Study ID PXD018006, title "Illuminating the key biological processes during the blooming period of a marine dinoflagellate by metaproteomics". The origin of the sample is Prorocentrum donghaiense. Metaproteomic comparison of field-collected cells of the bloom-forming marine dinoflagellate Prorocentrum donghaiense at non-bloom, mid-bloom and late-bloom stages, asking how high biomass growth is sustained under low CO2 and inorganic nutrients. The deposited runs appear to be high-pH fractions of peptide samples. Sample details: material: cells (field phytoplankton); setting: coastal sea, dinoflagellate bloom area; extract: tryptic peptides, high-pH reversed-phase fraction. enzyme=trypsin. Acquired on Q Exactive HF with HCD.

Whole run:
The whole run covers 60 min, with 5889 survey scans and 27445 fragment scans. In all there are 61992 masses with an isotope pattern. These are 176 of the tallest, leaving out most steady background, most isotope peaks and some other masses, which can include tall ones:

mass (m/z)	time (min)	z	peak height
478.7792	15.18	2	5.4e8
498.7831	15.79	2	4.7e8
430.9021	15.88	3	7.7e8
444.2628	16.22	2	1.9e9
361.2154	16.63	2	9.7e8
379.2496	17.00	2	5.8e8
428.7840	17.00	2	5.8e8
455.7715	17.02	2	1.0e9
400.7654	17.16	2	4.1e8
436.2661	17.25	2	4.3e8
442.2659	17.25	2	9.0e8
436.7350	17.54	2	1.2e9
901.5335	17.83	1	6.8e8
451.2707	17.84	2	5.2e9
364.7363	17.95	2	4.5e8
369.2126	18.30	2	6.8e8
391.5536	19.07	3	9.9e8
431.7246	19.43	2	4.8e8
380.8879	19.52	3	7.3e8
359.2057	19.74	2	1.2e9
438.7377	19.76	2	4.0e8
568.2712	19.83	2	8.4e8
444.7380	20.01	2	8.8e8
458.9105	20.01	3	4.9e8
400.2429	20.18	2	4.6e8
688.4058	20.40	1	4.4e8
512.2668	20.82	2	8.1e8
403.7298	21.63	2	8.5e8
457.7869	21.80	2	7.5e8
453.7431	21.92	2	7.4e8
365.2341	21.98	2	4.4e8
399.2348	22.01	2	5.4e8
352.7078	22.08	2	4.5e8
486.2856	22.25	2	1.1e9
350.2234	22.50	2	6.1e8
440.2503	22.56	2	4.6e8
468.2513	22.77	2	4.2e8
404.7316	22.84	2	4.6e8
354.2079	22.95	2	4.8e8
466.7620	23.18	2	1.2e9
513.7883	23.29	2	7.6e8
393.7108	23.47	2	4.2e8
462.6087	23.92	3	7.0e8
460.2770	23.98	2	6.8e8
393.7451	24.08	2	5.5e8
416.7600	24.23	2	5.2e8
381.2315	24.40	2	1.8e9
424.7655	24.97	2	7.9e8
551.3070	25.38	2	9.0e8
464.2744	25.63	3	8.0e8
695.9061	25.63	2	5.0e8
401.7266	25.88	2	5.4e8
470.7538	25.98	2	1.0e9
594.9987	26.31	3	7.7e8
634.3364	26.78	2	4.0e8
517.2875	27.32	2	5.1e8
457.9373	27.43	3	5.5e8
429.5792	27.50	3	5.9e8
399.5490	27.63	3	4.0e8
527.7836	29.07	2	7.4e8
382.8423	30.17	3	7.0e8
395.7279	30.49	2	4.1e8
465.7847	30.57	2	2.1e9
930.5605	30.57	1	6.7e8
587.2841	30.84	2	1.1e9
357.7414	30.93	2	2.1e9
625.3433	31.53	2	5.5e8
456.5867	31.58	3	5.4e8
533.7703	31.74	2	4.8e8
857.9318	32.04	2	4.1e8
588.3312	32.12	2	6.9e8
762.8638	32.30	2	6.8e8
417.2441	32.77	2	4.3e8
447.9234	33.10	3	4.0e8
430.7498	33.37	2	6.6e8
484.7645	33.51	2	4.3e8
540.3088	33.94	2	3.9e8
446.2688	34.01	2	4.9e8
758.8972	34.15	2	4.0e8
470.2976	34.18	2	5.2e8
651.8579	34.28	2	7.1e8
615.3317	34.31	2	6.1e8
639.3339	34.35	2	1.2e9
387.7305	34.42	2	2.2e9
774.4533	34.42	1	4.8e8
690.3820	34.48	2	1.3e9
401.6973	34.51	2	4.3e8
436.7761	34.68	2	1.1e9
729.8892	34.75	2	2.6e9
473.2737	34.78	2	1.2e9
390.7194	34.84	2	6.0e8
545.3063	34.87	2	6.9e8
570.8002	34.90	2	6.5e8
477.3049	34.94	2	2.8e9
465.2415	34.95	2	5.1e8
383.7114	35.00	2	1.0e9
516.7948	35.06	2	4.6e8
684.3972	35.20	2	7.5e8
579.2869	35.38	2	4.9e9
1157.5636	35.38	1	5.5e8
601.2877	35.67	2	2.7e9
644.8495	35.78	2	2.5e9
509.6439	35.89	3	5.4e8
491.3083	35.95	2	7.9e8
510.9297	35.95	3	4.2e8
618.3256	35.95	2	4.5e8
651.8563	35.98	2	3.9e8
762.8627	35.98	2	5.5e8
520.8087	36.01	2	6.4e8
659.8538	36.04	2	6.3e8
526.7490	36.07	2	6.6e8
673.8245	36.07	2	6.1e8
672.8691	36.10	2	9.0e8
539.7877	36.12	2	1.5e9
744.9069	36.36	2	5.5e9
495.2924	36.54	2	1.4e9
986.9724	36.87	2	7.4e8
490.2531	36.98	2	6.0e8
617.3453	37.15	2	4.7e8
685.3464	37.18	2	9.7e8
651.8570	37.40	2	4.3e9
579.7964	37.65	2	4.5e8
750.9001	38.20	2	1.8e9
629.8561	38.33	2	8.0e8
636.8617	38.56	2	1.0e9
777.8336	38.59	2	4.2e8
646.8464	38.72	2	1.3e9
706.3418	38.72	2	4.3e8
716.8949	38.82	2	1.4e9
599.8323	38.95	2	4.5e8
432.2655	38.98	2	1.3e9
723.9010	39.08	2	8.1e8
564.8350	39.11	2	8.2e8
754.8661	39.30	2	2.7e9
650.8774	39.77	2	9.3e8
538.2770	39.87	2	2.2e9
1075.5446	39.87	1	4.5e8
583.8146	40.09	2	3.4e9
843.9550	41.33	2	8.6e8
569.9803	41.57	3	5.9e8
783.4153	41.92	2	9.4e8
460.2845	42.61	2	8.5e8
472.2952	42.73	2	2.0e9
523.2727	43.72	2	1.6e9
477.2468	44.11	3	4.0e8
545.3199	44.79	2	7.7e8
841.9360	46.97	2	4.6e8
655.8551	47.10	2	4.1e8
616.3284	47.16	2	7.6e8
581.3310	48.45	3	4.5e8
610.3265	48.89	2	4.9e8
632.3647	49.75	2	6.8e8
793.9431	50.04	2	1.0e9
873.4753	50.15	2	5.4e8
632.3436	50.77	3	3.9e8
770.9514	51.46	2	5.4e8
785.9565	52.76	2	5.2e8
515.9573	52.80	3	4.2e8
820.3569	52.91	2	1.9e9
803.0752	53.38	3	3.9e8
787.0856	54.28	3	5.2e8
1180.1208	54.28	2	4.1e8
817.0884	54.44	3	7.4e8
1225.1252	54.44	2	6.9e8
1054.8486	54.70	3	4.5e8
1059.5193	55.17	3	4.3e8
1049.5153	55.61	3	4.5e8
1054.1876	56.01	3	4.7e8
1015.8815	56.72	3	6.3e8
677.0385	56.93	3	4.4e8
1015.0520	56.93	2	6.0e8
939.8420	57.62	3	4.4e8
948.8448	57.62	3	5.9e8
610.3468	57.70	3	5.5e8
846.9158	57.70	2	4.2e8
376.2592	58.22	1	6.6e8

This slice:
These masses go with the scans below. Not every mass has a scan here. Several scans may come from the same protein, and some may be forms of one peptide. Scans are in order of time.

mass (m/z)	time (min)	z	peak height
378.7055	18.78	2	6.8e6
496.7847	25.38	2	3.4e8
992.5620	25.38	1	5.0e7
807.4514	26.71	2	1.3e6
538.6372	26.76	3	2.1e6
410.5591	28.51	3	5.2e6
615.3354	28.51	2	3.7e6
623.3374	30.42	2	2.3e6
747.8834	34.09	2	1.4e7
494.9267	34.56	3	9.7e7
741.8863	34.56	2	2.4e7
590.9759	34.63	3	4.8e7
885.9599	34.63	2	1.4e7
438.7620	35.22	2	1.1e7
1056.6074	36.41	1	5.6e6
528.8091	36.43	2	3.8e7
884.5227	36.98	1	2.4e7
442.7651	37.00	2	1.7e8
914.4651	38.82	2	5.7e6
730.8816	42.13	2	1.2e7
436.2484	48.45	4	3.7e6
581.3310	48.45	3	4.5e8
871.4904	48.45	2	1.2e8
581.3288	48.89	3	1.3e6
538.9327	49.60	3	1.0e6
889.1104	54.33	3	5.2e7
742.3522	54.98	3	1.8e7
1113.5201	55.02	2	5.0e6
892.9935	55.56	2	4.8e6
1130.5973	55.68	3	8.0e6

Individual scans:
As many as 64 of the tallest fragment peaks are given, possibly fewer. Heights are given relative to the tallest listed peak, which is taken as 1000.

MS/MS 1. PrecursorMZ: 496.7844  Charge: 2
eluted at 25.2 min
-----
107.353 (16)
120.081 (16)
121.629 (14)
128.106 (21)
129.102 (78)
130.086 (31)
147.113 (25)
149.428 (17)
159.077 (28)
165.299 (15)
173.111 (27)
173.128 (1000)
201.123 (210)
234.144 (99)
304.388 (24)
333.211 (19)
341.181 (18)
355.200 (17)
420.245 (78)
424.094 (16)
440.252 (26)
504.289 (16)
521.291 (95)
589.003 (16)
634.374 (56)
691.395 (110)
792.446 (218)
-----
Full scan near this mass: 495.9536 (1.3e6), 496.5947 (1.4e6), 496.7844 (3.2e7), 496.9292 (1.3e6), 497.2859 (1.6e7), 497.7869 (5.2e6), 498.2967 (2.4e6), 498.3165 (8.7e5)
Top hit: SLTGLTSVSK - confident, 99%
Ions assigned: 147.113: y1+ +K | 234.144: y2+ +S | 333.211: y3+ +V | 420.245: y4+ +S | 521.291: y5+ +T | 634.374: y6+ +L | 691.395: y7+ +G | 792.446: y8+ +T | 201.123: b2+ +SL | 129.102: y1-H2O+ | 130.086: y1-NH3+ | 341.181: b4-H2O+ | 173.128: a2+ | 159.077: internal-TG

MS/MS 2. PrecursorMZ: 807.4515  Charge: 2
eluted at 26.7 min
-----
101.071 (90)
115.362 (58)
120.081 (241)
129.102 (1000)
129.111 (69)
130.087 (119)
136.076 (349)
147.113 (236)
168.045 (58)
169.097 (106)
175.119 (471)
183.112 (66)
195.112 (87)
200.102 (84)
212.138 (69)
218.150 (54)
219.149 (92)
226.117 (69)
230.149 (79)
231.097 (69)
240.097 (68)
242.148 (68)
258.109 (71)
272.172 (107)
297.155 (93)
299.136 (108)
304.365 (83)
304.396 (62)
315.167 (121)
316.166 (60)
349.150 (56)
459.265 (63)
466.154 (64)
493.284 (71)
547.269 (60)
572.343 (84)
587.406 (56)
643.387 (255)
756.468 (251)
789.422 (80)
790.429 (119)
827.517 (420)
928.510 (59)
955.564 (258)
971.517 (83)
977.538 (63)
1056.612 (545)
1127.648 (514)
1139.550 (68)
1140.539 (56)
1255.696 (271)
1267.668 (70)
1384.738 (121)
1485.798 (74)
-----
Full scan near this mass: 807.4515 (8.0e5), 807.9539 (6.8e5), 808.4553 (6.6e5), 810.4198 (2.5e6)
Top hit: KTEQATQAIALNVAR - confident, 99%
Ions assigned: 175.119: y1+ +R | 459.265: y4+ +NVA | 572.343: y5+ +L | 643.387: y6+ +A | 756.468: y7+ +I | 827.517: y8+ +A | 955.564: y9+ +Q | 1056.612: y10+ +T | 1127.648: y11+ +A | 1255.696: y12+ +Q | 1384.738: y13+ +E | 1485.798: y14+ +T | 230.149: b2+ +KT | 971.517: b9+ | 212.138: b2-H2O+ | 200.102: internal-QA | 231.097: internal-TE | 240.097: internal-EQ-H2O | 258.109: internal-EQ | 101.071: imm Q

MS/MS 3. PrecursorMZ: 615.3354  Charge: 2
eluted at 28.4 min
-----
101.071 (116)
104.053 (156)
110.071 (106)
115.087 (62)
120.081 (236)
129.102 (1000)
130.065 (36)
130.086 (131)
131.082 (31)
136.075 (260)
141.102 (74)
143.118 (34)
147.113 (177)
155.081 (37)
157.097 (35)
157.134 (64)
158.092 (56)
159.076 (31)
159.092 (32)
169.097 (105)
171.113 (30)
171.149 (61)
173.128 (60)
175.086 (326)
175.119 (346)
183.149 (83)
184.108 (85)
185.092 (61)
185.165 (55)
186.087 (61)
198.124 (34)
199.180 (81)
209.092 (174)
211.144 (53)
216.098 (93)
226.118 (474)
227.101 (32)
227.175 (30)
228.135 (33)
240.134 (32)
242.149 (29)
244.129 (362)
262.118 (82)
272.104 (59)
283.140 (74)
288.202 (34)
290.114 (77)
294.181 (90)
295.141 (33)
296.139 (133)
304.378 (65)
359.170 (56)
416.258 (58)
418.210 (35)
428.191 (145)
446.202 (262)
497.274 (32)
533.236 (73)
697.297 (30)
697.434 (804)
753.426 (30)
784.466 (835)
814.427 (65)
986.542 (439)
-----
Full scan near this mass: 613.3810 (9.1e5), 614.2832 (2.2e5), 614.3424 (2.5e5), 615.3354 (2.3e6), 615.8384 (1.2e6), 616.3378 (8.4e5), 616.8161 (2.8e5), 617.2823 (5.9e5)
Top hit: DKW[Oxidation]SPALQIR - fairly confident, 90%
Ions assigned: 175.119: y1+ +R | 288.202: y2+ +I | 416.258: y3+ +Q | 697.434: y6+ +PAL | 784.466: y7+ +S | 986.542: y8+ +W[Oxidation] | 244.129: b2+ +DK | 446.202: b3+ +W[Oxidation] | 533.236: b4+ +S | 158.092: y1-NH3+ | 226.118: b2-H2O+ | 227.101: b2-NH3+ | 428.191: b3-H2O+ | 418.210: a3+ | 141.102: internal-PA-CO | 157.097: internal-SP-CO | 169.097: internal-PA | 185.092: internal-SP | 242.149: internal-LQ | 262.118: internal-W[Oxidation]S-CO | 272.104: internal-W[Oxidation]S-H2O | 290.114: internal-W[Oxidation]S | 101.071: imm Q | 159.092: imm W

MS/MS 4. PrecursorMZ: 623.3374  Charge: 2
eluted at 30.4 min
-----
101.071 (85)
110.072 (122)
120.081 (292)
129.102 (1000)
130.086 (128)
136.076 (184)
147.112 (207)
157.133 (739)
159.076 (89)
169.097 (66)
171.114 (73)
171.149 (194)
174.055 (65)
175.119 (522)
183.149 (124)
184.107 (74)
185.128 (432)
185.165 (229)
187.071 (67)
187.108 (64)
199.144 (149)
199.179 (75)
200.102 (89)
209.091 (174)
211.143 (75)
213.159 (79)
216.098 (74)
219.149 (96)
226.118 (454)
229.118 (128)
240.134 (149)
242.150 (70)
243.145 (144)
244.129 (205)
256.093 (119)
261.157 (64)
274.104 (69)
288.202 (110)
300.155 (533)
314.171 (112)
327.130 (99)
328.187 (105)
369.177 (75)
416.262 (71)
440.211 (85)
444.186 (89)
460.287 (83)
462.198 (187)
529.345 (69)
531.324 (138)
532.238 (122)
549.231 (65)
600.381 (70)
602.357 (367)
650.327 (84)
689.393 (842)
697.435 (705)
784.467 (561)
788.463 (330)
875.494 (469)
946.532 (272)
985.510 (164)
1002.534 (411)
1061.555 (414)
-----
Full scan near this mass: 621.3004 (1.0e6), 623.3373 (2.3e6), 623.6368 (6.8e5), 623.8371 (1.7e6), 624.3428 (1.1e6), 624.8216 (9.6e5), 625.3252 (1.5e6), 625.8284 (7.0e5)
Compared with scan 3, the neutral mass is about 16.00 Da heavier. Recurring here: that scan's b2+, y1+, y2+, y3+, y6+ and y7+. Shifted by that mass: scan 3's b3+ to 462.198, b4+ to 549.231, y8+ to 1002.534.
Top hit: DKW[Dioxidation]SPALQIR - fairly confident, 90%
Ions assigned: 175.119: y1+ +R | 288.202: y2+ +I | 416.262: y3+ +Q | 529.345: y4+ +L | 600.381: y5+ +A | 697.435: y6+ +P | 784.467: y7+ +S | 1002.534: y8+ +W[Dioxidation] | 244.129: b2+ +DK | 462.198: b3+ +W[Dioxidation] | 549.231: b4+ +S | 985.510: y8-NH3+ | 226.118: b2-H2O+ | 444.186: b3-H2O+ | 101.071: imm Q

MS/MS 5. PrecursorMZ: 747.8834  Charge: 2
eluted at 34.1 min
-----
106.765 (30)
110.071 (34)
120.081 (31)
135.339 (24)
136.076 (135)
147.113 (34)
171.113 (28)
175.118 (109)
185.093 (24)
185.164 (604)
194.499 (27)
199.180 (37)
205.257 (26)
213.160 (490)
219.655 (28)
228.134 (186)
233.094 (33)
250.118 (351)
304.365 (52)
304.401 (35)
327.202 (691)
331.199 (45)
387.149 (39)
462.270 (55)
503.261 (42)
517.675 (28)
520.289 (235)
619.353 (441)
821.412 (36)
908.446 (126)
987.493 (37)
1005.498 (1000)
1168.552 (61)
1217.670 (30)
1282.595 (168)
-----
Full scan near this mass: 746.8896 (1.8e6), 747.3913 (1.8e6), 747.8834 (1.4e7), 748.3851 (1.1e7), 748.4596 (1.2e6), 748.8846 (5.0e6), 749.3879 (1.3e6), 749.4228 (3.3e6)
Top hit: VINYPSSDVPFTR - confident, 99%
Ions assigned: 175.118: y1+ +R | 520.289: y4+ +PFT | 619.353: y5+ +V | 821.412: y7+ +SD | 908.446: y8+ +S | 1005.498: y9+ +P | 503.261: y9++ | 1168.552: y10+ +Y | 1282.595: y11+ +N | 213.160: b2+ +VI | 327.202: b3+ +N | 987.493: y9-H2O+ | 185.164: a2+ | 185.093: internal-PS | 228.134: internal-IN | 387.149: internal-PSSD | 120.081: imm F | 136.076: imm Y

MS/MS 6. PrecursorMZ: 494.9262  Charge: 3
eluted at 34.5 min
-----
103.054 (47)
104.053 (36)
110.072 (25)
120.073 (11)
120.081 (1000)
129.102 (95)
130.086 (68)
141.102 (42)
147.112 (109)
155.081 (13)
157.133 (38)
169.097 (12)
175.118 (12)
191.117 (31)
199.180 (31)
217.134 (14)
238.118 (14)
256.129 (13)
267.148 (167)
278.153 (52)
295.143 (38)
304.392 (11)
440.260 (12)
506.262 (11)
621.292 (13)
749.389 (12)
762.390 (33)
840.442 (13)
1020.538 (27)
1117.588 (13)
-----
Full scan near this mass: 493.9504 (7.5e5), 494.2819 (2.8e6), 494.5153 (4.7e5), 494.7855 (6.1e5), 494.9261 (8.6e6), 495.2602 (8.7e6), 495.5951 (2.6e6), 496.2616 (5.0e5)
Top hit: FFAPGTLKDEVMK - confident, 99%
Ions assigned: 147.112: y1+ +K | 278.153: y2+ +M | 506.262: y4+ +EV | 749.389: y6+ +KD | 1020.538: y9+ +GTL | 1117.588: y10+ +P | 295.143: b2+ +FF | 129.102: y1-H2O+ | 130.086: y1-NH3+ | 267.148: a2+ | 141.102: internal-AP-CO | 155.081: internal-PG | 169.097: internal-AP | 238.118: internal-PGT-H2O | 256.129: internal-PGT | 104.053: imm M | 120.081: imm F

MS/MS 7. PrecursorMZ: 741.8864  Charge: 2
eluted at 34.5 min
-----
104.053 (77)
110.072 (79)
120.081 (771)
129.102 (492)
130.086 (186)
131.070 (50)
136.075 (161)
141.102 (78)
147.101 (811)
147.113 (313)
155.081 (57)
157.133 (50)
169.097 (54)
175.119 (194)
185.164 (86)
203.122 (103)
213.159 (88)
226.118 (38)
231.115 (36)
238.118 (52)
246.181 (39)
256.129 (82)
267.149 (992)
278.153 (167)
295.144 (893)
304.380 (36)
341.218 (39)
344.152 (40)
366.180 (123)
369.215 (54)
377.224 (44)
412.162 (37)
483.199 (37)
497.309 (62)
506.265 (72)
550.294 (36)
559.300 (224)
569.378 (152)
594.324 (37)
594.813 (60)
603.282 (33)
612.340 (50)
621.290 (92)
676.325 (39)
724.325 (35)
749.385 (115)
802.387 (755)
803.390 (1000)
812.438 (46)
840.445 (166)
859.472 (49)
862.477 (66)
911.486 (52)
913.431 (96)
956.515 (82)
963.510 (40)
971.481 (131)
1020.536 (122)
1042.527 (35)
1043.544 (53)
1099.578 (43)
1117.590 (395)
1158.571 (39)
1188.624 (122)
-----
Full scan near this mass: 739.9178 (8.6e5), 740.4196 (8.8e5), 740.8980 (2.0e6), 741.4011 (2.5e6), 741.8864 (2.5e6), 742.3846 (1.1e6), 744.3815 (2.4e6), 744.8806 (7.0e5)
Same neutral mass as scan 6, at another charge and at about the same time. Shared peaks include that scan's b2+, y1+, y2+, y4+, y6+, y9+ and y10+.
Top hit: FFAPGTLKDEVMK - confident, 99%
Ions assigned: 147.113: y1+ +K | 278.153: y2+ +M | 377.224: y3+ +V | 506.265: y4+ +E | 621.290: y5+ +D | 749.385: y6+ +K | 963.510: y8+ +TL | 1020.536: y9+ +G | 1117.590: y10+ +P | 559.300: y10++ | 1188.624: y11+ +A | 594.813: y11++ | 295.144: b2+ +FF | 366.180: b3+ +A | 862.477: b8+ | 129.102: y1-H2O+ | 130.086: y1-NH3+ | 1099.578: y10-H2O+ | 550.294: y10-H2O++ | 603.282: b6-H2O+ | 267.149: a2+ | 141.102: internal-AP-CO | 155.081: internal-PG | 169.097: internal-AP | 203.122: internal-VM-CO | 226.118: internal-APG | 231.115: internal-VM | 238.118: internal-PGT-H2O | 256.129: internal-PGT | 369.215: internal-PGTL | 497.309: internal-PGTLK | 104.053: imm M | 120.081: imm F

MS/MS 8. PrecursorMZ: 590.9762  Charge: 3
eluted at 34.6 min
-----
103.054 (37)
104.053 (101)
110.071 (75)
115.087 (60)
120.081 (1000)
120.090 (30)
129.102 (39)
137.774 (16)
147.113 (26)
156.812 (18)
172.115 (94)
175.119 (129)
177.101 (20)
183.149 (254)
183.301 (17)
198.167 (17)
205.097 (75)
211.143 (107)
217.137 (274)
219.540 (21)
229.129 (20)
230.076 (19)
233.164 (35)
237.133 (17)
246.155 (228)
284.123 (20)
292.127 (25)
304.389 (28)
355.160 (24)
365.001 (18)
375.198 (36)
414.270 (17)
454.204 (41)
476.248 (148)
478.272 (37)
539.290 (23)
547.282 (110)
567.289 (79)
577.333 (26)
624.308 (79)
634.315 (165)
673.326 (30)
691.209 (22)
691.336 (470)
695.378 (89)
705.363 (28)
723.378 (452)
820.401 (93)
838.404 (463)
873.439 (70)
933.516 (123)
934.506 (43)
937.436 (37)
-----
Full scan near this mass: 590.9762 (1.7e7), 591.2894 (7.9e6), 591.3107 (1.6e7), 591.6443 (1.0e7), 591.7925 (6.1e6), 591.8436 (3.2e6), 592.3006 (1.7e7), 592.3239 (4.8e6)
Top hit: AGSTHLGVPIFGSATEAR - confident, 99%
Ions assigned: 175.119: y1+ +R | 246.155: y2+ +A | 375.198: y3+ +E | 476.248: y4+ +T | 547.282: y5+ +A | 634.315: y6+ +S | 691.336: y7+ +G | 838.404: y8+ +F | 454.204: b5+ | 567.289: b6+ +L | 624.308: b7+ +G | 723.378: b8+ +V | 933.516: b10+ +PI | 229.129: y2-NH3+ | 673.326: y7-H2O+ | 820.401: y8-H2O+ | 705.363: b8-H2O+ | 539.290: a6+ | 695.378: a8+ | 177.101: internal-FG-CO | 183.149: internal-PI-CO | 205.097: internal-FG | 211.143: internal-PI | 292.127: internal-FGS | 110.071: imm H | 120.081: imm F

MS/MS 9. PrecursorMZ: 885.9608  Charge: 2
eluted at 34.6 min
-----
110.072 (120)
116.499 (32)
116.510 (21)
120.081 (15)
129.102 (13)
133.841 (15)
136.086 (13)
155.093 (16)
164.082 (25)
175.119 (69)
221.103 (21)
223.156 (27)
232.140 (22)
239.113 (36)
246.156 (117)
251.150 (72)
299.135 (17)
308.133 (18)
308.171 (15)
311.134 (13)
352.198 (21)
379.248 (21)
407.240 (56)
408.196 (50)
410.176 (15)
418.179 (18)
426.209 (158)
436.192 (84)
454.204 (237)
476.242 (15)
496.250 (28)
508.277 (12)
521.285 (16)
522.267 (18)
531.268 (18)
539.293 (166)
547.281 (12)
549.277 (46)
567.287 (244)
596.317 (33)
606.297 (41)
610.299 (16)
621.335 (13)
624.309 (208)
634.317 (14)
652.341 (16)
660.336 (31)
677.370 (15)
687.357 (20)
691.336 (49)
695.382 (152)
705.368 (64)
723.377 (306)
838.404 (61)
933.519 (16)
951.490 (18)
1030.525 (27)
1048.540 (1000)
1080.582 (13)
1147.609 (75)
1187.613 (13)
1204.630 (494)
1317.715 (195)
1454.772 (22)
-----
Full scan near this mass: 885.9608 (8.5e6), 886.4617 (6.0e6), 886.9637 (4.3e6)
Same neutral mass as scan 8, at another charge and at about the same time. Recurring here: scan 8's b10+, y1+, y2+, y4+, y5+, y6+, y7+ and y8+.
Top hit: AGSTHLGVPIFGSATEAR - confident, 99%
Ions assigned: 175.119: y1+ +R | 246.156: y2+ +A | 476.242: y4+ +TE | 547.281: y5+ +A | 634.317: y6+ +S | 691.336: y7+ +G | 838.404: y8+ +F | 951.490: y9+ +I | 1048.540: y10+ +P | 1147.609: y11+ +V | 1204.630: y12+ +G | 1317.715: y13+ +L | 1454.772: y14+ +H | 454.204: b5+ | 567.287: b6+ +L | 624.309: b7+ +G | 723.377: b8+ +V | 933.519: b10+ +PI | 1080.582: b11+ +F | 1030.525: y10-H2O+ | 1187.613: y12-NH3+ | 299.135: b4-H2O+ | 436.192: b5-H2O+ | 549.277: b6-H2O+ | 606.297: b7-H2O+ | 705.368: b8-H2O+ | 426.209: a5+ | 539.293: a6+ | 596.317: a7+ | 695.382: a8+ | 221.103: internal-TH-H2O | 223.156: internal-HL-CO | 239.113: internal-TH | 251.150: internal-HL | 308.171: internal-HLG | 352.198: internal-THL | 407.240: internal-HLGV | 110.072: imm H | 120.081: imm F

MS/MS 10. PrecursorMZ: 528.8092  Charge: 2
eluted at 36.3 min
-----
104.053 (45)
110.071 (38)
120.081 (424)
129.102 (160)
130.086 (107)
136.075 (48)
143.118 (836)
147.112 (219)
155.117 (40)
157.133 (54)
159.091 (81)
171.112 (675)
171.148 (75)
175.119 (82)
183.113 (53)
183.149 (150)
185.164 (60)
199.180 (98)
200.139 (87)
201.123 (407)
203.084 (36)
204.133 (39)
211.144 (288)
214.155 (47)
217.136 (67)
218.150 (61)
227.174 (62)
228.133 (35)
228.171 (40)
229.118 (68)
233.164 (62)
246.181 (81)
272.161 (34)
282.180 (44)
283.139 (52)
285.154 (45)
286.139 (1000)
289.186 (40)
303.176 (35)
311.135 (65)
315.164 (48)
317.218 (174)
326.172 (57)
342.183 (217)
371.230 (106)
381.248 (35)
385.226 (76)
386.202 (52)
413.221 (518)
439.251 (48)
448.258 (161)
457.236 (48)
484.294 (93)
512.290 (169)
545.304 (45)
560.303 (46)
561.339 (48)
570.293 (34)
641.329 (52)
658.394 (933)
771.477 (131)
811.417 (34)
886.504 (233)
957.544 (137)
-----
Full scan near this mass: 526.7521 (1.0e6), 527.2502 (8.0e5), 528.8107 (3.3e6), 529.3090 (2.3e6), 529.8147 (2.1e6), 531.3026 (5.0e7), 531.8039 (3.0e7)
Top hit: VADIPLMAVK - confident, 99%
Ions assigned: 147.112: y1+ +K | 246.181: y2+ +V | 317.218: y3+ +A | 448.258: y4+ +M | 561.339: y5+ +L | 658.394: y6+ +P | 771.477: y7+ +I | 886.504: y8+ +D | 957.544: y9+ +A | 171.112: b2+ +VA | 286.139: b3+ +D | 129.102: y1-H2O+ | 130.086: y1-NH3+ | 228.171: y2-H2O+ | 143.118: a2+ | 183.149: internal-IP-CO | 201.123: internal-DI-CO | 203.084: internal-MA | 211.144: internal-IP | 229.118: internal-DI | 326.172: internal-DIP | 342.183: internal-PLM | 413.221: internal-PLMA | 439.251: internal-DIPL | 512.290: internal-PLMAV | 104.053: imm M

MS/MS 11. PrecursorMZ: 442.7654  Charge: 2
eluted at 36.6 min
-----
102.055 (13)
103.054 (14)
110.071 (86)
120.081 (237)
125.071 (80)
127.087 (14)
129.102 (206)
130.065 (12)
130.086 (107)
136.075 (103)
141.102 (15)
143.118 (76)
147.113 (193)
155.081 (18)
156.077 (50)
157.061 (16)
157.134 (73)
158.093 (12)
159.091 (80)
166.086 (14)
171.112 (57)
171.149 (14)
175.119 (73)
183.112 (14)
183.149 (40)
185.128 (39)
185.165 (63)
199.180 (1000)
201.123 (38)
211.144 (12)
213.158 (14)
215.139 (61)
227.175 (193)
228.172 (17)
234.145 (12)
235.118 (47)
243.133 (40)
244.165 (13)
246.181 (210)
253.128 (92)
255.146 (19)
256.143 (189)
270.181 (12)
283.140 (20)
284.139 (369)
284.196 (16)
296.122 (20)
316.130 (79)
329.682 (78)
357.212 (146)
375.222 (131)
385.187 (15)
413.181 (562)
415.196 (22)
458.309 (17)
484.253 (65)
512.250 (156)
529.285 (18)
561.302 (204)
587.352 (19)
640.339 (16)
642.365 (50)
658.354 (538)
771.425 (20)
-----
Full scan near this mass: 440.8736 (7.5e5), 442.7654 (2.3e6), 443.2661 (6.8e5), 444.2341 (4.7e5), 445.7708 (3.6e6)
Top hit: LLPWEVK - fairly confident, 95%
Ions assigned: 147.113: y1+ +K | 246.181: y2+ +V | 375.222: y3+ +E | 561.302: y4+ +W | 658.354: y5+ +P | 329.682: y5++ | 227.175: b2+ +LL | 129.102: y1-H2O+ | 130.086: y1-NH3+ | 228.172: y2-H2O+ | 357.212: y3-H2O+ | 640.339: y5-H2O+ | 199.180: a2+ | 183.149: internal-LP-CO | 211.144: internal-LP | 256.143: internal-PW-CO | 284.139: internal-PW | 316.130: internal-WE | 413.181: internal-PWE | 415.196: internal-WEV | 512.250: internal-PWEV | 102.055: imm E | 159.091: imm W

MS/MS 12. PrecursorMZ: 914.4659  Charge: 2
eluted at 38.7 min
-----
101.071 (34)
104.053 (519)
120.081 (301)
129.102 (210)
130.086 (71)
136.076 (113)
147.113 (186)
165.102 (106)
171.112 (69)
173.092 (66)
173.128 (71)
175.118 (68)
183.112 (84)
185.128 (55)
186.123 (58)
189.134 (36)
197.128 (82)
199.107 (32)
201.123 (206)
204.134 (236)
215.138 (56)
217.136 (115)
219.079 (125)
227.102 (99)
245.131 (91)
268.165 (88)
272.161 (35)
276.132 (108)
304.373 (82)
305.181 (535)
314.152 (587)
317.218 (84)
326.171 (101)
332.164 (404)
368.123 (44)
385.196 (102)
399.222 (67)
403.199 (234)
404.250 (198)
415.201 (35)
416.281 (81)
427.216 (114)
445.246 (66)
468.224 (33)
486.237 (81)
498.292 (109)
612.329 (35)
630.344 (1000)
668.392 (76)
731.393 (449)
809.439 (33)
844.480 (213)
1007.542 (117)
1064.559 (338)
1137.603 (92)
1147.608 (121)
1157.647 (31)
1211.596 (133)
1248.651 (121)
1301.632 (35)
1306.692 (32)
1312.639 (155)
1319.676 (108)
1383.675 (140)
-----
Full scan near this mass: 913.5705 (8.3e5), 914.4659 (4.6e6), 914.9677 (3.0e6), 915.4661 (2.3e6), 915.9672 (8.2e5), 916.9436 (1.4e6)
Top hit: ISMLATM[Oxidation]GYITPEVTGK - leaning, 75%
Ions assigned: 147.113: y1+ +K | 204.134: y2+ +G | 305.181: y3+ +T | 404.250: y4+ +V | 630.344: y6+ +PE | 731.393: y7+ +T | 844.480: y8+ +I | 1007.542: y9+ +Y | 1064.559: y10+ +G | 1211.596: y11+ +M[Oxidation] | 1312.639: y12+ +T | 1383.675: y13+ +A | 201.123: b2+ +IS | 332.164: b3+ +M | 445.246: b4+ +L | 129.102: y1-H2O+ | 130.086: y1-NH3+ | 186.123: y2-H2O+ | 612.329: y6-H2O+ | 1248.651: y12-CH4SO+ | 1319.676: y13-CH4SO+ | 183.112: b2-H2O+ | 314.152: b3-H2O+ | 173.128: a2+ | 171.112: internal-TP-CO | 173.092: internal-AT | 185.128: internal-LA | 197.128: internal-IT-H2O | 199.107: internal-TP | 215.138: internal-IT | 217.136: internal-ML-CO | 219.079: internal-SM | 227.102: internal-PE | 245.131: internal-ML | 326.171: internal-PEV | 403.199: internal-SMLA | 427.216: internal-TPEV | 104.053: imm M | 136.076: imm Y

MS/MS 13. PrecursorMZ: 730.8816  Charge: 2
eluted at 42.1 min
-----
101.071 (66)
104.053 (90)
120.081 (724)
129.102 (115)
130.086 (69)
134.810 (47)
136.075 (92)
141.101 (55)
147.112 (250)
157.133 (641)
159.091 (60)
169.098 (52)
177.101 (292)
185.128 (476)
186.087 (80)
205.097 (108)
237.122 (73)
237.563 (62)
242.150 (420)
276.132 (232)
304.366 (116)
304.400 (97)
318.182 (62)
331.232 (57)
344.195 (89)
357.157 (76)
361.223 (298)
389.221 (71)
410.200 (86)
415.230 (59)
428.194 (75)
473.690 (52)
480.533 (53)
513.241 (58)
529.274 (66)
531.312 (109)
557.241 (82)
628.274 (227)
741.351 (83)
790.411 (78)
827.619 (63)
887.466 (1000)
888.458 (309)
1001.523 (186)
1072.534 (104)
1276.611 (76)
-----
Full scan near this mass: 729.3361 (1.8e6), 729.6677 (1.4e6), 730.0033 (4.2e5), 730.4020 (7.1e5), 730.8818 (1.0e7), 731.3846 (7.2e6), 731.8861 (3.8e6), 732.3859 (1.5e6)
Top hit: ALGFANPGAMAEAIK - confident, 99%
Ions assigned: 147.112: y1+ +K | 331.232: y3+ +AI | 531.312: y5+ +AE | 790.411: y8+ +GAM | 887.466: y9+ +P | 1001.523: y10+ +N | 1072.534: y11+ +A | 1276.611: y13+ +GF | 185.128: b2+ +AL | 242.150: b3+ +G | 389.221: b4+ +F | 129.102: y1-H2O+ | 130.086: y1-NH3+ | 157.133: a2+ | 361.223: a4+ | 177.101: internal-GF-CO | 186.087: internal-AN | 205.097: internal-GF | 276.132: internal-GFA | 318.182: internal-LGF | 357.157: internal-PGAM | 428.194: internal-PGAMA | 557.241: internal-PGAMAE | 104.053: imm M | 120.081: imm F

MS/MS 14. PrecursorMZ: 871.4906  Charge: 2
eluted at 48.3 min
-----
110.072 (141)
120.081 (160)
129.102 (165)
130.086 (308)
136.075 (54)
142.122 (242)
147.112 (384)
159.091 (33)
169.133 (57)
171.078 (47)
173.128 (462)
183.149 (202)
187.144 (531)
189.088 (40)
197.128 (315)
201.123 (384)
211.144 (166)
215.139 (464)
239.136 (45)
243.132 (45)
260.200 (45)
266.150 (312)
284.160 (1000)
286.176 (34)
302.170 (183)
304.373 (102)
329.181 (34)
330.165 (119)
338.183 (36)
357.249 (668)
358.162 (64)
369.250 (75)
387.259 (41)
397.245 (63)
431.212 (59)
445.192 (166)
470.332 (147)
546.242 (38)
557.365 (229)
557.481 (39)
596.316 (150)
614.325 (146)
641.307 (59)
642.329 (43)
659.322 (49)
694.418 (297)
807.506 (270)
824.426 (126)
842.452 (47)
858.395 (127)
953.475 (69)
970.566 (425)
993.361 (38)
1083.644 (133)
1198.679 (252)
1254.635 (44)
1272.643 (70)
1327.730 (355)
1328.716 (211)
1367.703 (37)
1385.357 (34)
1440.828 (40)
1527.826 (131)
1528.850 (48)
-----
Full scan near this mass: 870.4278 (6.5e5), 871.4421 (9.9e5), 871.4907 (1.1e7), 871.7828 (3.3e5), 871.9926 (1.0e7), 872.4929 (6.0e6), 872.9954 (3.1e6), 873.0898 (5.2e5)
Top hit: ITSIEDIYLHSLPIK - confident, 99%
Ions assigned: 147.112: y1+ +K | 357.249: y3+ +PI | 470.332: y4+ +L | 557.365: y5+ +S | 694.418: y6+ +H | 807.506: y7+ +L | 970.566: y8+ +Y | 1083.644: y9+ +I | 1198.679: y10+ +D | 1327.730: y11+ +E | 1527.826: y13+ +SI | 215.139: b2+ +IT | 302.170: b3+ +S | 659.322: b6+ +IED | 1272.643: b11+ | 129.102: y1-H2O+ | 130.086: y1-NH3+ | 197.128: b2-H2O+ | 284.160: b3-H2O+ | 397.245: b4-H2O+ | 641.307: b6-H2O+ | 1254.635: b11-H2O+ | 187.144: a2+ | 171.078: internal-TS-H2O | 173.128: internal-SI-CO | 183.149: internal-LP-CO | 189.088: internal-TS | 201.123: internal-SI | 211.144: internal-LP | 243.132: internal-IE | 330.165: internal-SIE | 338.183: internal-LHS | 358.162: internal-IED | 431.212: internal-TSIE | 445.192: internal-SIED | 110.072: imm H | 136.075: imm Y

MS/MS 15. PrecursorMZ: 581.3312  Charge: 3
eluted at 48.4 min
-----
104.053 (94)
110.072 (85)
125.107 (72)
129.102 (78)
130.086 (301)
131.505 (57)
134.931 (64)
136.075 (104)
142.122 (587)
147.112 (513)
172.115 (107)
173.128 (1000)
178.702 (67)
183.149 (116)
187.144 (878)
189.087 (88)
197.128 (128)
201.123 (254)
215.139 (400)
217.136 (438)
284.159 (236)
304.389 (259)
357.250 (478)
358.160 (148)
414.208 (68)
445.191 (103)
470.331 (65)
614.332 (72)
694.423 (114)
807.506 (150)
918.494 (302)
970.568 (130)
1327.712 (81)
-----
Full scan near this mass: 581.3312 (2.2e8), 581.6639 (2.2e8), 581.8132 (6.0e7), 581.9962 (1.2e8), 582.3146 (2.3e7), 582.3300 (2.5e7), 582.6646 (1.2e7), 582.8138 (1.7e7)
The same neutral mass as scan 14, in a different charge state and at about the same time. The peaks in common include that scan's b2+, y1+, y3+, y4+, y6+, y7+, y8+ and y11+.
Top hit: ITSIEDIYLHSLPIK - confident, 99%
Ions assigned: 147.112: y1+ +K | 357.250: y3+ +PI | 470.331: y4+ +L | 694.423: y6+ +HS | 807.506: y7+ +L | 970.568: y8+ +Y | 1327.712: y11+ +EDI | 215.139: b2+ +IT | 129.102: y1-H2O+ | 130.086: y1-NH3+ | 197.128: b2-H2O+ | 284.159: b3-H2O+ | 187.144: a2+ | 173.128: internal-SI-CO | 189.087: internal-TS | 201.123: internal-SI | 358.160: internal-IED | 445.191: internal-SIED | 110.072: imm H | 136.075: imm Y

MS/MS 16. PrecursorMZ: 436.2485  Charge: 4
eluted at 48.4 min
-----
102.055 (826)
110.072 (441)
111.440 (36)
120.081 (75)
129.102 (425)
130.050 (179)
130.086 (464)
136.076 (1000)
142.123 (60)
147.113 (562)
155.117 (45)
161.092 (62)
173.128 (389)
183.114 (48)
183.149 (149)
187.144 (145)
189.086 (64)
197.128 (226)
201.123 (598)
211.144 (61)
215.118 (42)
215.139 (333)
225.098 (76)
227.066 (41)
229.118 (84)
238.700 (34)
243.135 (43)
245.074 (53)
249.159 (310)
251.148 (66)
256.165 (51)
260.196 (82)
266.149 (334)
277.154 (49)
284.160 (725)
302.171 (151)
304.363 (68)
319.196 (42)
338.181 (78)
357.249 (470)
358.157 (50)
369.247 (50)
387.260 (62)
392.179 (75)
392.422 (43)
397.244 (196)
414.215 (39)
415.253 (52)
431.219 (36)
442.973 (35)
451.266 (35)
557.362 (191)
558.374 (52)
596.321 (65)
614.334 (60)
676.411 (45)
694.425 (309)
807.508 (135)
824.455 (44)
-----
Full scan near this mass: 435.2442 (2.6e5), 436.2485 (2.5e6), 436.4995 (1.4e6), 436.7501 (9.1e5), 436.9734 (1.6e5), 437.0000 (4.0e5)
Same neutral mass as scan 14, at another charge and at about the same time. The peaks in common include scan 14's b2+, b3+, y1+, y3+, y5+, y6+ and y7+.
Top hit: ITSIEDIYLHSLPIK - confident, 99%
Ions assigned: 147.113: y1+ +K | 260.196: y2+ +I | 357.249: y3+ +P | 557.362: y5+ +SL | 694.425: y6+ +H | 807.508: y7+ +L | 215.139: b2+ +IT | 302.171: b3+ +S | 415.253: b4+ +I | 129.102: y1-H2O+ | 130.086: y1-NH3+ | 676.411: y6-H2O+ | 197.128: b2-H2O+ | 284.160: b3-H2O+ | 397.244: b4-H2O+ | 187.144: a2+ | 387.260: a4+ | 161.092: internal-TS-CO | 173.128: internal-SI-CO | 183.114: internal-SI-H2O | 183.149: internal-LP-CO | 189.086: internal-TS | 201.123: internal-SI | 211.144: internal-LP | 225.098: internal-HS | 227.066: internal-ED-H2O | 229.118: internal-DI | 243.135: internal-IE | 245.074: internal-ED | 249.159: internal-IY-CO | 251.148: internal-LH | 277.154: internal-IY | 338.181: internal-LHS | 392.179: internal-DIY | 414.215: internal-YLH | 451.266: internal-LHSL | 102.055: imm E | 110.072: imm H | 136.076: imm Y

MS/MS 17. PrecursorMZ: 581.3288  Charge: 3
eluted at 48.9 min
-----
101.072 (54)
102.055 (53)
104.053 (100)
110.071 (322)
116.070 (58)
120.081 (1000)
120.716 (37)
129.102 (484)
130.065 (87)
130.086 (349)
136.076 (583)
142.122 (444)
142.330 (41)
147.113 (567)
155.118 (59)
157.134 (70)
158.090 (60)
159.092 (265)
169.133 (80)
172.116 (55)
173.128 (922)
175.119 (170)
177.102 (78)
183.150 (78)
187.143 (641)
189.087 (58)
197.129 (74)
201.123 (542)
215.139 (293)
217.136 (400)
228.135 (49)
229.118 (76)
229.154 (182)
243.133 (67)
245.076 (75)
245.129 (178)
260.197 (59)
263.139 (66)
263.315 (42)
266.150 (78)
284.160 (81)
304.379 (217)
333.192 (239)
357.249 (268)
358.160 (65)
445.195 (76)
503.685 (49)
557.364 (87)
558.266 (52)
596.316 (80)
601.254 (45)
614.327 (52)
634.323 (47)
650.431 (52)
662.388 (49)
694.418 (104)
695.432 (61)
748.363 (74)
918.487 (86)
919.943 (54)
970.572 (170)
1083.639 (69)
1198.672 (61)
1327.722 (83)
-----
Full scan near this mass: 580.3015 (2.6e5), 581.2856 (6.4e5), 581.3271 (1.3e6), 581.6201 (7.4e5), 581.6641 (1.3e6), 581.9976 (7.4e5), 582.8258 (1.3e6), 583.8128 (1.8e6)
Same neutral mass as scan 16, at another charge. Shared peaks include scan 16's b2+, y1+, y2+, y3+, y5+ and y6+.
Top hit: ITSIEDIYLHSLPIK - confident, 99%
Ions assigned: 147.113: y1+ +K | 260.197: y2+ +I | 357.249: y3+ +P | 557.364: y5+ +SL | 694.418: y6+ +H | 970.572: y8+ +YL | 1083.639: y9+ +I | 1198.672: y10+ +D | 1327.722: y11+ +E | 215.139: b2+ +IT | 129.102: y1-H2O+ | 130.086: y1-NH3+ | 197.129: b2-H2O+ | 284.160: b3-H2O+ | 187.143: a2+ | 358.160: internal-IED | 445.195: internal-SIED | 102.055: imm E | 110.071: imm H | 136.076: imm Y

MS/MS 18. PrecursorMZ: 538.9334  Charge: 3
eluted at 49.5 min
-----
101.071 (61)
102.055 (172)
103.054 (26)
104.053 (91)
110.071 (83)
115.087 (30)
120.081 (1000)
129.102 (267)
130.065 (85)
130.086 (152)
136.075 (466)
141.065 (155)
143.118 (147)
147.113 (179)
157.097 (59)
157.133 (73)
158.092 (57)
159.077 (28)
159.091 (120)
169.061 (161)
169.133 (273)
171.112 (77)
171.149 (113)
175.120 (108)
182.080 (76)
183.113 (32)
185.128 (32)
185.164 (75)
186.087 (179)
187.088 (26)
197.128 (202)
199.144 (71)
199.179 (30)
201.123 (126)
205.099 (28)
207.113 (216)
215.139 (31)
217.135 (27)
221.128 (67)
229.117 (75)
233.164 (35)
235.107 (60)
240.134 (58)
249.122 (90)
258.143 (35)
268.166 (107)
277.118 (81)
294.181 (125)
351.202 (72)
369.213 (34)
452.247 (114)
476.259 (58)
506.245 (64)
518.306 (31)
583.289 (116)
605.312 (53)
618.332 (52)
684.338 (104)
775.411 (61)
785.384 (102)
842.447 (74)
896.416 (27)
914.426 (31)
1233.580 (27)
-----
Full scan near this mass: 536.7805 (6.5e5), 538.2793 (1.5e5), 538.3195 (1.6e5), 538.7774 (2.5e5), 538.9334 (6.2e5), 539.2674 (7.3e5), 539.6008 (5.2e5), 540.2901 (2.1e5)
Top hit: ANPTAVFETTMGTFK - confident, 99%
Ions assigned: 147.113: y1+ +K | 294.181: y2+ +F | 452.247: y4+ +GT | 583.289: y5+ +M | 684.338: y6+ +T | 785.384: y7+ +T | 914.426: y8+ +E | 186.087: b2+ +AN | 129.102: y1-H2O+ | 130.086: y1-NH3+ | 896.416: y8-H2O+ | 169.061: b2-NH3+ | 158.092: a2+ | 369.213: internal-PTAV | 102.055: imm E | 104.053: imm M | 120.081: imm F | 187.088: b2+ isotope

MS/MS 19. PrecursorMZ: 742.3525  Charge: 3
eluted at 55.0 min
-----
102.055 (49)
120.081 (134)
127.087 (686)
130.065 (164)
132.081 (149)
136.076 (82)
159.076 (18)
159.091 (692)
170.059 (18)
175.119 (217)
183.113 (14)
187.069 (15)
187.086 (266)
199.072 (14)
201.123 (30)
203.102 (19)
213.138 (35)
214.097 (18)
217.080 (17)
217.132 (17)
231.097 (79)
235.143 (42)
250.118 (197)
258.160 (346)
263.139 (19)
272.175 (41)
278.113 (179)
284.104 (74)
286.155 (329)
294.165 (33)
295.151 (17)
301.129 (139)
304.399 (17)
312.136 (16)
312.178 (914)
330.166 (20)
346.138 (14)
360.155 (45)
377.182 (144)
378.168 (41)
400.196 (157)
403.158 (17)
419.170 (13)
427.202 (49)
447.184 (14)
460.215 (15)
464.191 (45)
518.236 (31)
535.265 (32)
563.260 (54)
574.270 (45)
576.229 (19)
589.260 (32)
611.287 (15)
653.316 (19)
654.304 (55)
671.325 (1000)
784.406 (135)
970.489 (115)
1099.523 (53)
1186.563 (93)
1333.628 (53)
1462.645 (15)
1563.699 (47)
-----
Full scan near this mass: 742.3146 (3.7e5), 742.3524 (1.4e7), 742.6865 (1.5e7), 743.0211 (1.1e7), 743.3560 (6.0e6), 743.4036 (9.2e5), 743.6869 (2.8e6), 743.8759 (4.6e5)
Top hit: VWDYVTQFSEWIPFDHR - confident, 98%
Ions assigned: 175.119: y1+ +R | 312.178: y2+ +H | 427.202: y3+ +D | 574.270: y4+ +F | 671.325: y5+ +P | 784.406: y6+ +I | 970.489: y7+ +W | 1099.523: y8+ +E | 1186.563: y9+ +S | 1333.628: y10+ +F | 286.155: b2+ +VW | 294.165: y2-H2O+ | 295.151: y2-NH3+ | 653.316: y5-H2O+ | 654.304: y5-NH3+ | 258.160: a2+ | 183.113: internal-VT-H2O | 199.072: internal-SE-H2O | 201.123: internal-VT | 217.080: internal-SE | 235.143: internal-YV-CO | 263.139: internal-YV | 360.155: internal-PFD | 377.182: internal-TQF | 378.168: internal-DYV | 403.158: internal-SEW | 102.055: imm E | 120.081: imm F | 136.076: imm Y | 159.091: imm W

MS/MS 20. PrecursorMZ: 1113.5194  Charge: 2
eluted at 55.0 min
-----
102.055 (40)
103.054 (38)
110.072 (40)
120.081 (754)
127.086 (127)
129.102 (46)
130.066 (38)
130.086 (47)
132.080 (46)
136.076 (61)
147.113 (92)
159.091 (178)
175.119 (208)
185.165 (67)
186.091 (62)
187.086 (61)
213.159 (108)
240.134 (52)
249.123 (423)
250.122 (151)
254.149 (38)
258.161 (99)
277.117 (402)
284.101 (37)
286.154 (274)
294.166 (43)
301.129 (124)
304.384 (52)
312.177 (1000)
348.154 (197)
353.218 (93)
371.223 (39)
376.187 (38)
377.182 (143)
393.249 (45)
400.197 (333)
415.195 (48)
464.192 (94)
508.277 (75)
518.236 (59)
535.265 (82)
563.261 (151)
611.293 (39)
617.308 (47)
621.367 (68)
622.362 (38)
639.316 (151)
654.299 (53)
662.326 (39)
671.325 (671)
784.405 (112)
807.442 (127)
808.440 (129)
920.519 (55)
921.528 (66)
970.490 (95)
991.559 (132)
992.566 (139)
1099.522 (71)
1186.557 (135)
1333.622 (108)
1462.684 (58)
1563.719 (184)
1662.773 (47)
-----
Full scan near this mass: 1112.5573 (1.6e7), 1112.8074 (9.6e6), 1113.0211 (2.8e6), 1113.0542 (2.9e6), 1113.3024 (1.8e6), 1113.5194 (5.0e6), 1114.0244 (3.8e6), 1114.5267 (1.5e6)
Against scan 19, this peptide measures about 0.99 Da heavier. Shared peaks include scan 19's y1+, y2+, y5+, y6+, y7+, y8+, y9+ and y10+.
Top hit: VWDYVTQ[Deamidated]FSEWIPFDHR - confident, 99%
Ions assigned: 175.119: y1+ +R | 312.177: y2+ +H | 671.325: y5+ +PFD | 784.405: y6+ +I | 970.490: y7+ +W | 1099.522: y8+ +E | 1186.557: y9+ +S | 1333.622: y10+ +F | 1462.684: y11+ +Q[Deamidated] | 1563.719: y12+ +T | 1662.773: y13+ +V | 286.154: b2+ +VW | 294.166: y2-H2O+ | 654.299: y5-NH3+ | 258.161: a2+ | 249.123: internal-Q[Deamidated]F-CO | 277.117: internal-Q[Deamidated]F | 102.055: imm E | 110.072: imm H | 120.081: imm F | 136.076: imm Y | 159.091: imm W

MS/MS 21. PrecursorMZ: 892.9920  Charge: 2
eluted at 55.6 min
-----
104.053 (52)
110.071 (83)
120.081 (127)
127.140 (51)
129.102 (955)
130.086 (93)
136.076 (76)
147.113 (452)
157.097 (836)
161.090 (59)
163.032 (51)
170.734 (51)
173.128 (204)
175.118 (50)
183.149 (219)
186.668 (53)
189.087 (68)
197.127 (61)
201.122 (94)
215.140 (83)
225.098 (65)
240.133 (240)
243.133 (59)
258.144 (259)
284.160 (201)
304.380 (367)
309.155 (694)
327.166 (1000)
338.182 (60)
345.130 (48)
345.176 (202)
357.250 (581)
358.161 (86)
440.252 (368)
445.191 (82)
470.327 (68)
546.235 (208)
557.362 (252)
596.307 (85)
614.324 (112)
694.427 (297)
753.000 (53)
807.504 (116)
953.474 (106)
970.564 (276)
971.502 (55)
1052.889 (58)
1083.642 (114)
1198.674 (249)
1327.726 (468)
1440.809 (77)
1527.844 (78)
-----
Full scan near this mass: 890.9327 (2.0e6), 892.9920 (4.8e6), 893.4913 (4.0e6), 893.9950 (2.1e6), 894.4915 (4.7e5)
Relative to scan 15, this peptide measures about 43.00 Da heavier. The peaks in common include scan 15's y1+, y3+, y4+, y6+, y7+, y8+ and y11+. Moved by the same mass: scan 15's b2+ to 258.144.
Top hit: [Carbamyl]-ITSIEDIYLHSLPIK - fairly confident, 90%
Ions assigned: 147.113: y1+ +K | 357.250: y3+ +PI | 470.327: y4+ +L | 557.362: y5+ +S | 694.427: y6+ +H | 807.504: y7+ +L | 970.564: y8+ +Y | 1083.642: y9+ +I | 1198.674: y10+ +D | 1327.726: y11+ +E | 1440.809: y12+ +I | 1527.844: y13+ +S | 157.097: b1+ +[Carbamyl]-I | 258.144: b2+ +T | 345.176: b3+ +S | 130.086: y1-NH3+ | 240.133: b2-H2O+ | 327.166: b3-H2O+ | 440.252: b4-H2O+ | 129.102: a1+ | 161.090: internal-TS-CO | 173.128: internal-SI-CO | 189.087: internal-TS | 201.122: internal-SI | 215.140: internal-IE-CO | 225.098: internal-HS | 243.133: internal-IE | 338.182: internal-LHS | 358.161: internal-IED | 445.191: internal-SIED | 110.071: imm H | 136.076: imm Y

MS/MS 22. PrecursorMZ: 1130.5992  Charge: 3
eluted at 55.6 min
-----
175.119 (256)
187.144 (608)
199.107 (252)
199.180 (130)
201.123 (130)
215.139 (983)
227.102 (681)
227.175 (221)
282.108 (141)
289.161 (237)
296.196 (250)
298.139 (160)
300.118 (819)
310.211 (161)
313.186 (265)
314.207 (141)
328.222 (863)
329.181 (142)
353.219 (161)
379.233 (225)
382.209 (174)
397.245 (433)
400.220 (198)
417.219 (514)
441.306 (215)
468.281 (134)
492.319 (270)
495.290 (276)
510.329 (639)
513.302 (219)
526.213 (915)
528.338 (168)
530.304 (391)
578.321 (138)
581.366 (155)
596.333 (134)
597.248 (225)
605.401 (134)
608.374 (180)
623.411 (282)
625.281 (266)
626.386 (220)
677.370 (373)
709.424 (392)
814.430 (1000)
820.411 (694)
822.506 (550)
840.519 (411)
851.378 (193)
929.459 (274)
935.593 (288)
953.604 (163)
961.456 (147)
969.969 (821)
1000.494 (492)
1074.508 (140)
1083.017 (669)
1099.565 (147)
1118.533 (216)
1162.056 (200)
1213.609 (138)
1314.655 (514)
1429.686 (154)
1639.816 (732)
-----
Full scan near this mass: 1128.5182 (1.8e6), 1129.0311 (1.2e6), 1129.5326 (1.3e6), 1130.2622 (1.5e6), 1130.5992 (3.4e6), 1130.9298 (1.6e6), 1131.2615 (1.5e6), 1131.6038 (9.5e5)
Top hit: unidentified

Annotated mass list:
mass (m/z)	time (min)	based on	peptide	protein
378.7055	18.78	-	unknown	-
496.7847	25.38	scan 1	SLTGLTSVSK	Mitochondrial-processing peptidase subunit alpha (A0ABN9RM74)
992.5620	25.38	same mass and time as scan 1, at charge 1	SLTGLTSVSK	Mitochondrial-processing peptidase subunit alpha (A0ABN9RM74)
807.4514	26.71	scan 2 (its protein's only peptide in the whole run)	KTEQATQAIALNVAR	Endonuclease/exonuclease/phosphatase domain-containing protein (A0ABN9V8L1) (rests on one peptide)
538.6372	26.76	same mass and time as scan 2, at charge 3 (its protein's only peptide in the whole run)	KTEQATQAIALNVAR	Endonuclease/exonuclease/phosphatase domain-containing protein (A0ABN9V8L1) (rests on one peptide)
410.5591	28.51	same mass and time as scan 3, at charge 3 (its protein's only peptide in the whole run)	DKW[Oxidation]SPALQIR	UBC core domain-containing protein (A0ABN9QS17) (rests on one peptide)
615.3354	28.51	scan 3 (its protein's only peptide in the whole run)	DKW[Oxidation]SPALQIR	UBC core domain-containing protein (A0ABN9QS17) (rests on one peptide)
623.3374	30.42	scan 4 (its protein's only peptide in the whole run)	DKW[Dioxidation]SPALQIR	UBC core domain-containing protein (A0ABN9QS17) (rests on one peptide)
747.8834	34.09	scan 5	VINYPSSDVPFTR	UDP-galactopyranose mutase C-terminal domain-containing protein (A0ABN9XZD4)
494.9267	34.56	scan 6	FFAPGTLKDEVMK	Small ribosomal subunit protein uS5 (A0ABN9W5Z7)
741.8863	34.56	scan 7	FFAPGTLKDEVMK	Small ribosomal subunit protein uS5 (A0ABN9W5Z7)
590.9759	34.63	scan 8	AGSTHLGVPIFGSATEAR	CoA-binding domain-containing protein (A0ABN9QFB8)
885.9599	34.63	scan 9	AGSTHLGVPIFGSATEAR	CoA-binding domain-containing protein (A0ABN9QFB8)
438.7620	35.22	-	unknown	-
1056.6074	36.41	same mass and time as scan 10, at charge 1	VADIPLMAVK	arginine--tRNA ligase (A0ABN9UCA8)
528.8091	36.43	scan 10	VADIPLMAVK	arginine--tRNA ligase (A0ABN9UCA8)
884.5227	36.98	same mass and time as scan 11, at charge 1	LLPWEVK	Mitochondrial-processing peptidase subunit alpha (A0ABN9RM74)
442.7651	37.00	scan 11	LLPWEVK	Mitochondrial-processing peptidase subunit alpha (A0ABN9RM74)
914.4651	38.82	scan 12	ISMLATM[Oxidation]GYITPEVTGK (uncertain)	-
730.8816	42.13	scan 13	ALGFANPGAMAEAIK	arginine--tRNA ligase (A0ABN9UCA8)
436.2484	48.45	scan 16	ITSIEDIYLHSLPIK	Small ribosomal subunit protein uS5 (A0ABN9W5Z7)
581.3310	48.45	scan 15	ITSIEDIYLHSLPIK	Small ribosomal subunit protein uS5 (A0ABN9W5Z7)
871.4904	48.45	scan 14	ITSIEDIYLHSLPIK	Small ribosomal subunit protein uS5 (A0ABN9W5Z7)
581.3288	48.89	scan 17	ITSIEDIYLHSLPIK	Small ribosomal subunit protein uS5 (A0ABN9W5Z7)
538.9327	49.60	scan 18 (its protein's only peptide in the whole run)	ANPTAVFETTMGTFK	peptidylprolyl isomerase (A0ABN9PI01) (rests on one peptide)
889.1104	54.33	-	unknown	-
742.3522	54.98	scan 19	VWDYVTQFSEWIPFDHR	UDP-galactopyranose mutase C-terminal domain-containing protein (A0ABN9XZD4)
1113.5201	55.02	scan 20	VWDYVTQ[Deamidated]FSEWIPFDHR	UDP-galactopyranose mutase C-terminal domain-containing protein (A0ABN9XZD4)
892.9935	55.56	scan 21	[Carbamyl]-ITSIEDIYLHSLPIK	Small ribosomal subunit protein uS5 (A0ABN9W5Z7)
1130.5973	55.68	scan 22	unknown	-

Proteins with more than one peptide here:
- Scans 1 and 11: 2 peptides of Mitochondrial-processing peptidase subunit alpha (PCOR1329_LOCUS22030, A0ABN9RM74, Prorocentrum cordatum). These scans cover residues 111-117 and 229-238 of its 329 residues.
- Scans 5, 19 and 20: 2 peptides of UDP-galactopyranose mutase C-terminal domain-containing protein (PCOR1329_LOCUS80272, A0ABN9XZD4, Prorocentrum cordatum). These scans cover residues 20-36 and 244-256 of its 343 residues.
- Scans 6, 7, 14, 15, 16, 17 and 21: 2 peptides of Small ribosomal subunit protein uS5 (PCOR1329_LOCUS64362, A0ABN9W5Z7, Prorocentrum cordatum). These scans cover residues 751-765 and 773-785 of its 958 residues.
- Scans 10 and 13: 2 peptides of arginine--tRNA ligase (PCOR1329_LOCUS47273, A0ABN9UCA8, Prorocentrum cordatum). These scans cover residues 57-71 and 297-306 of its 588 residues.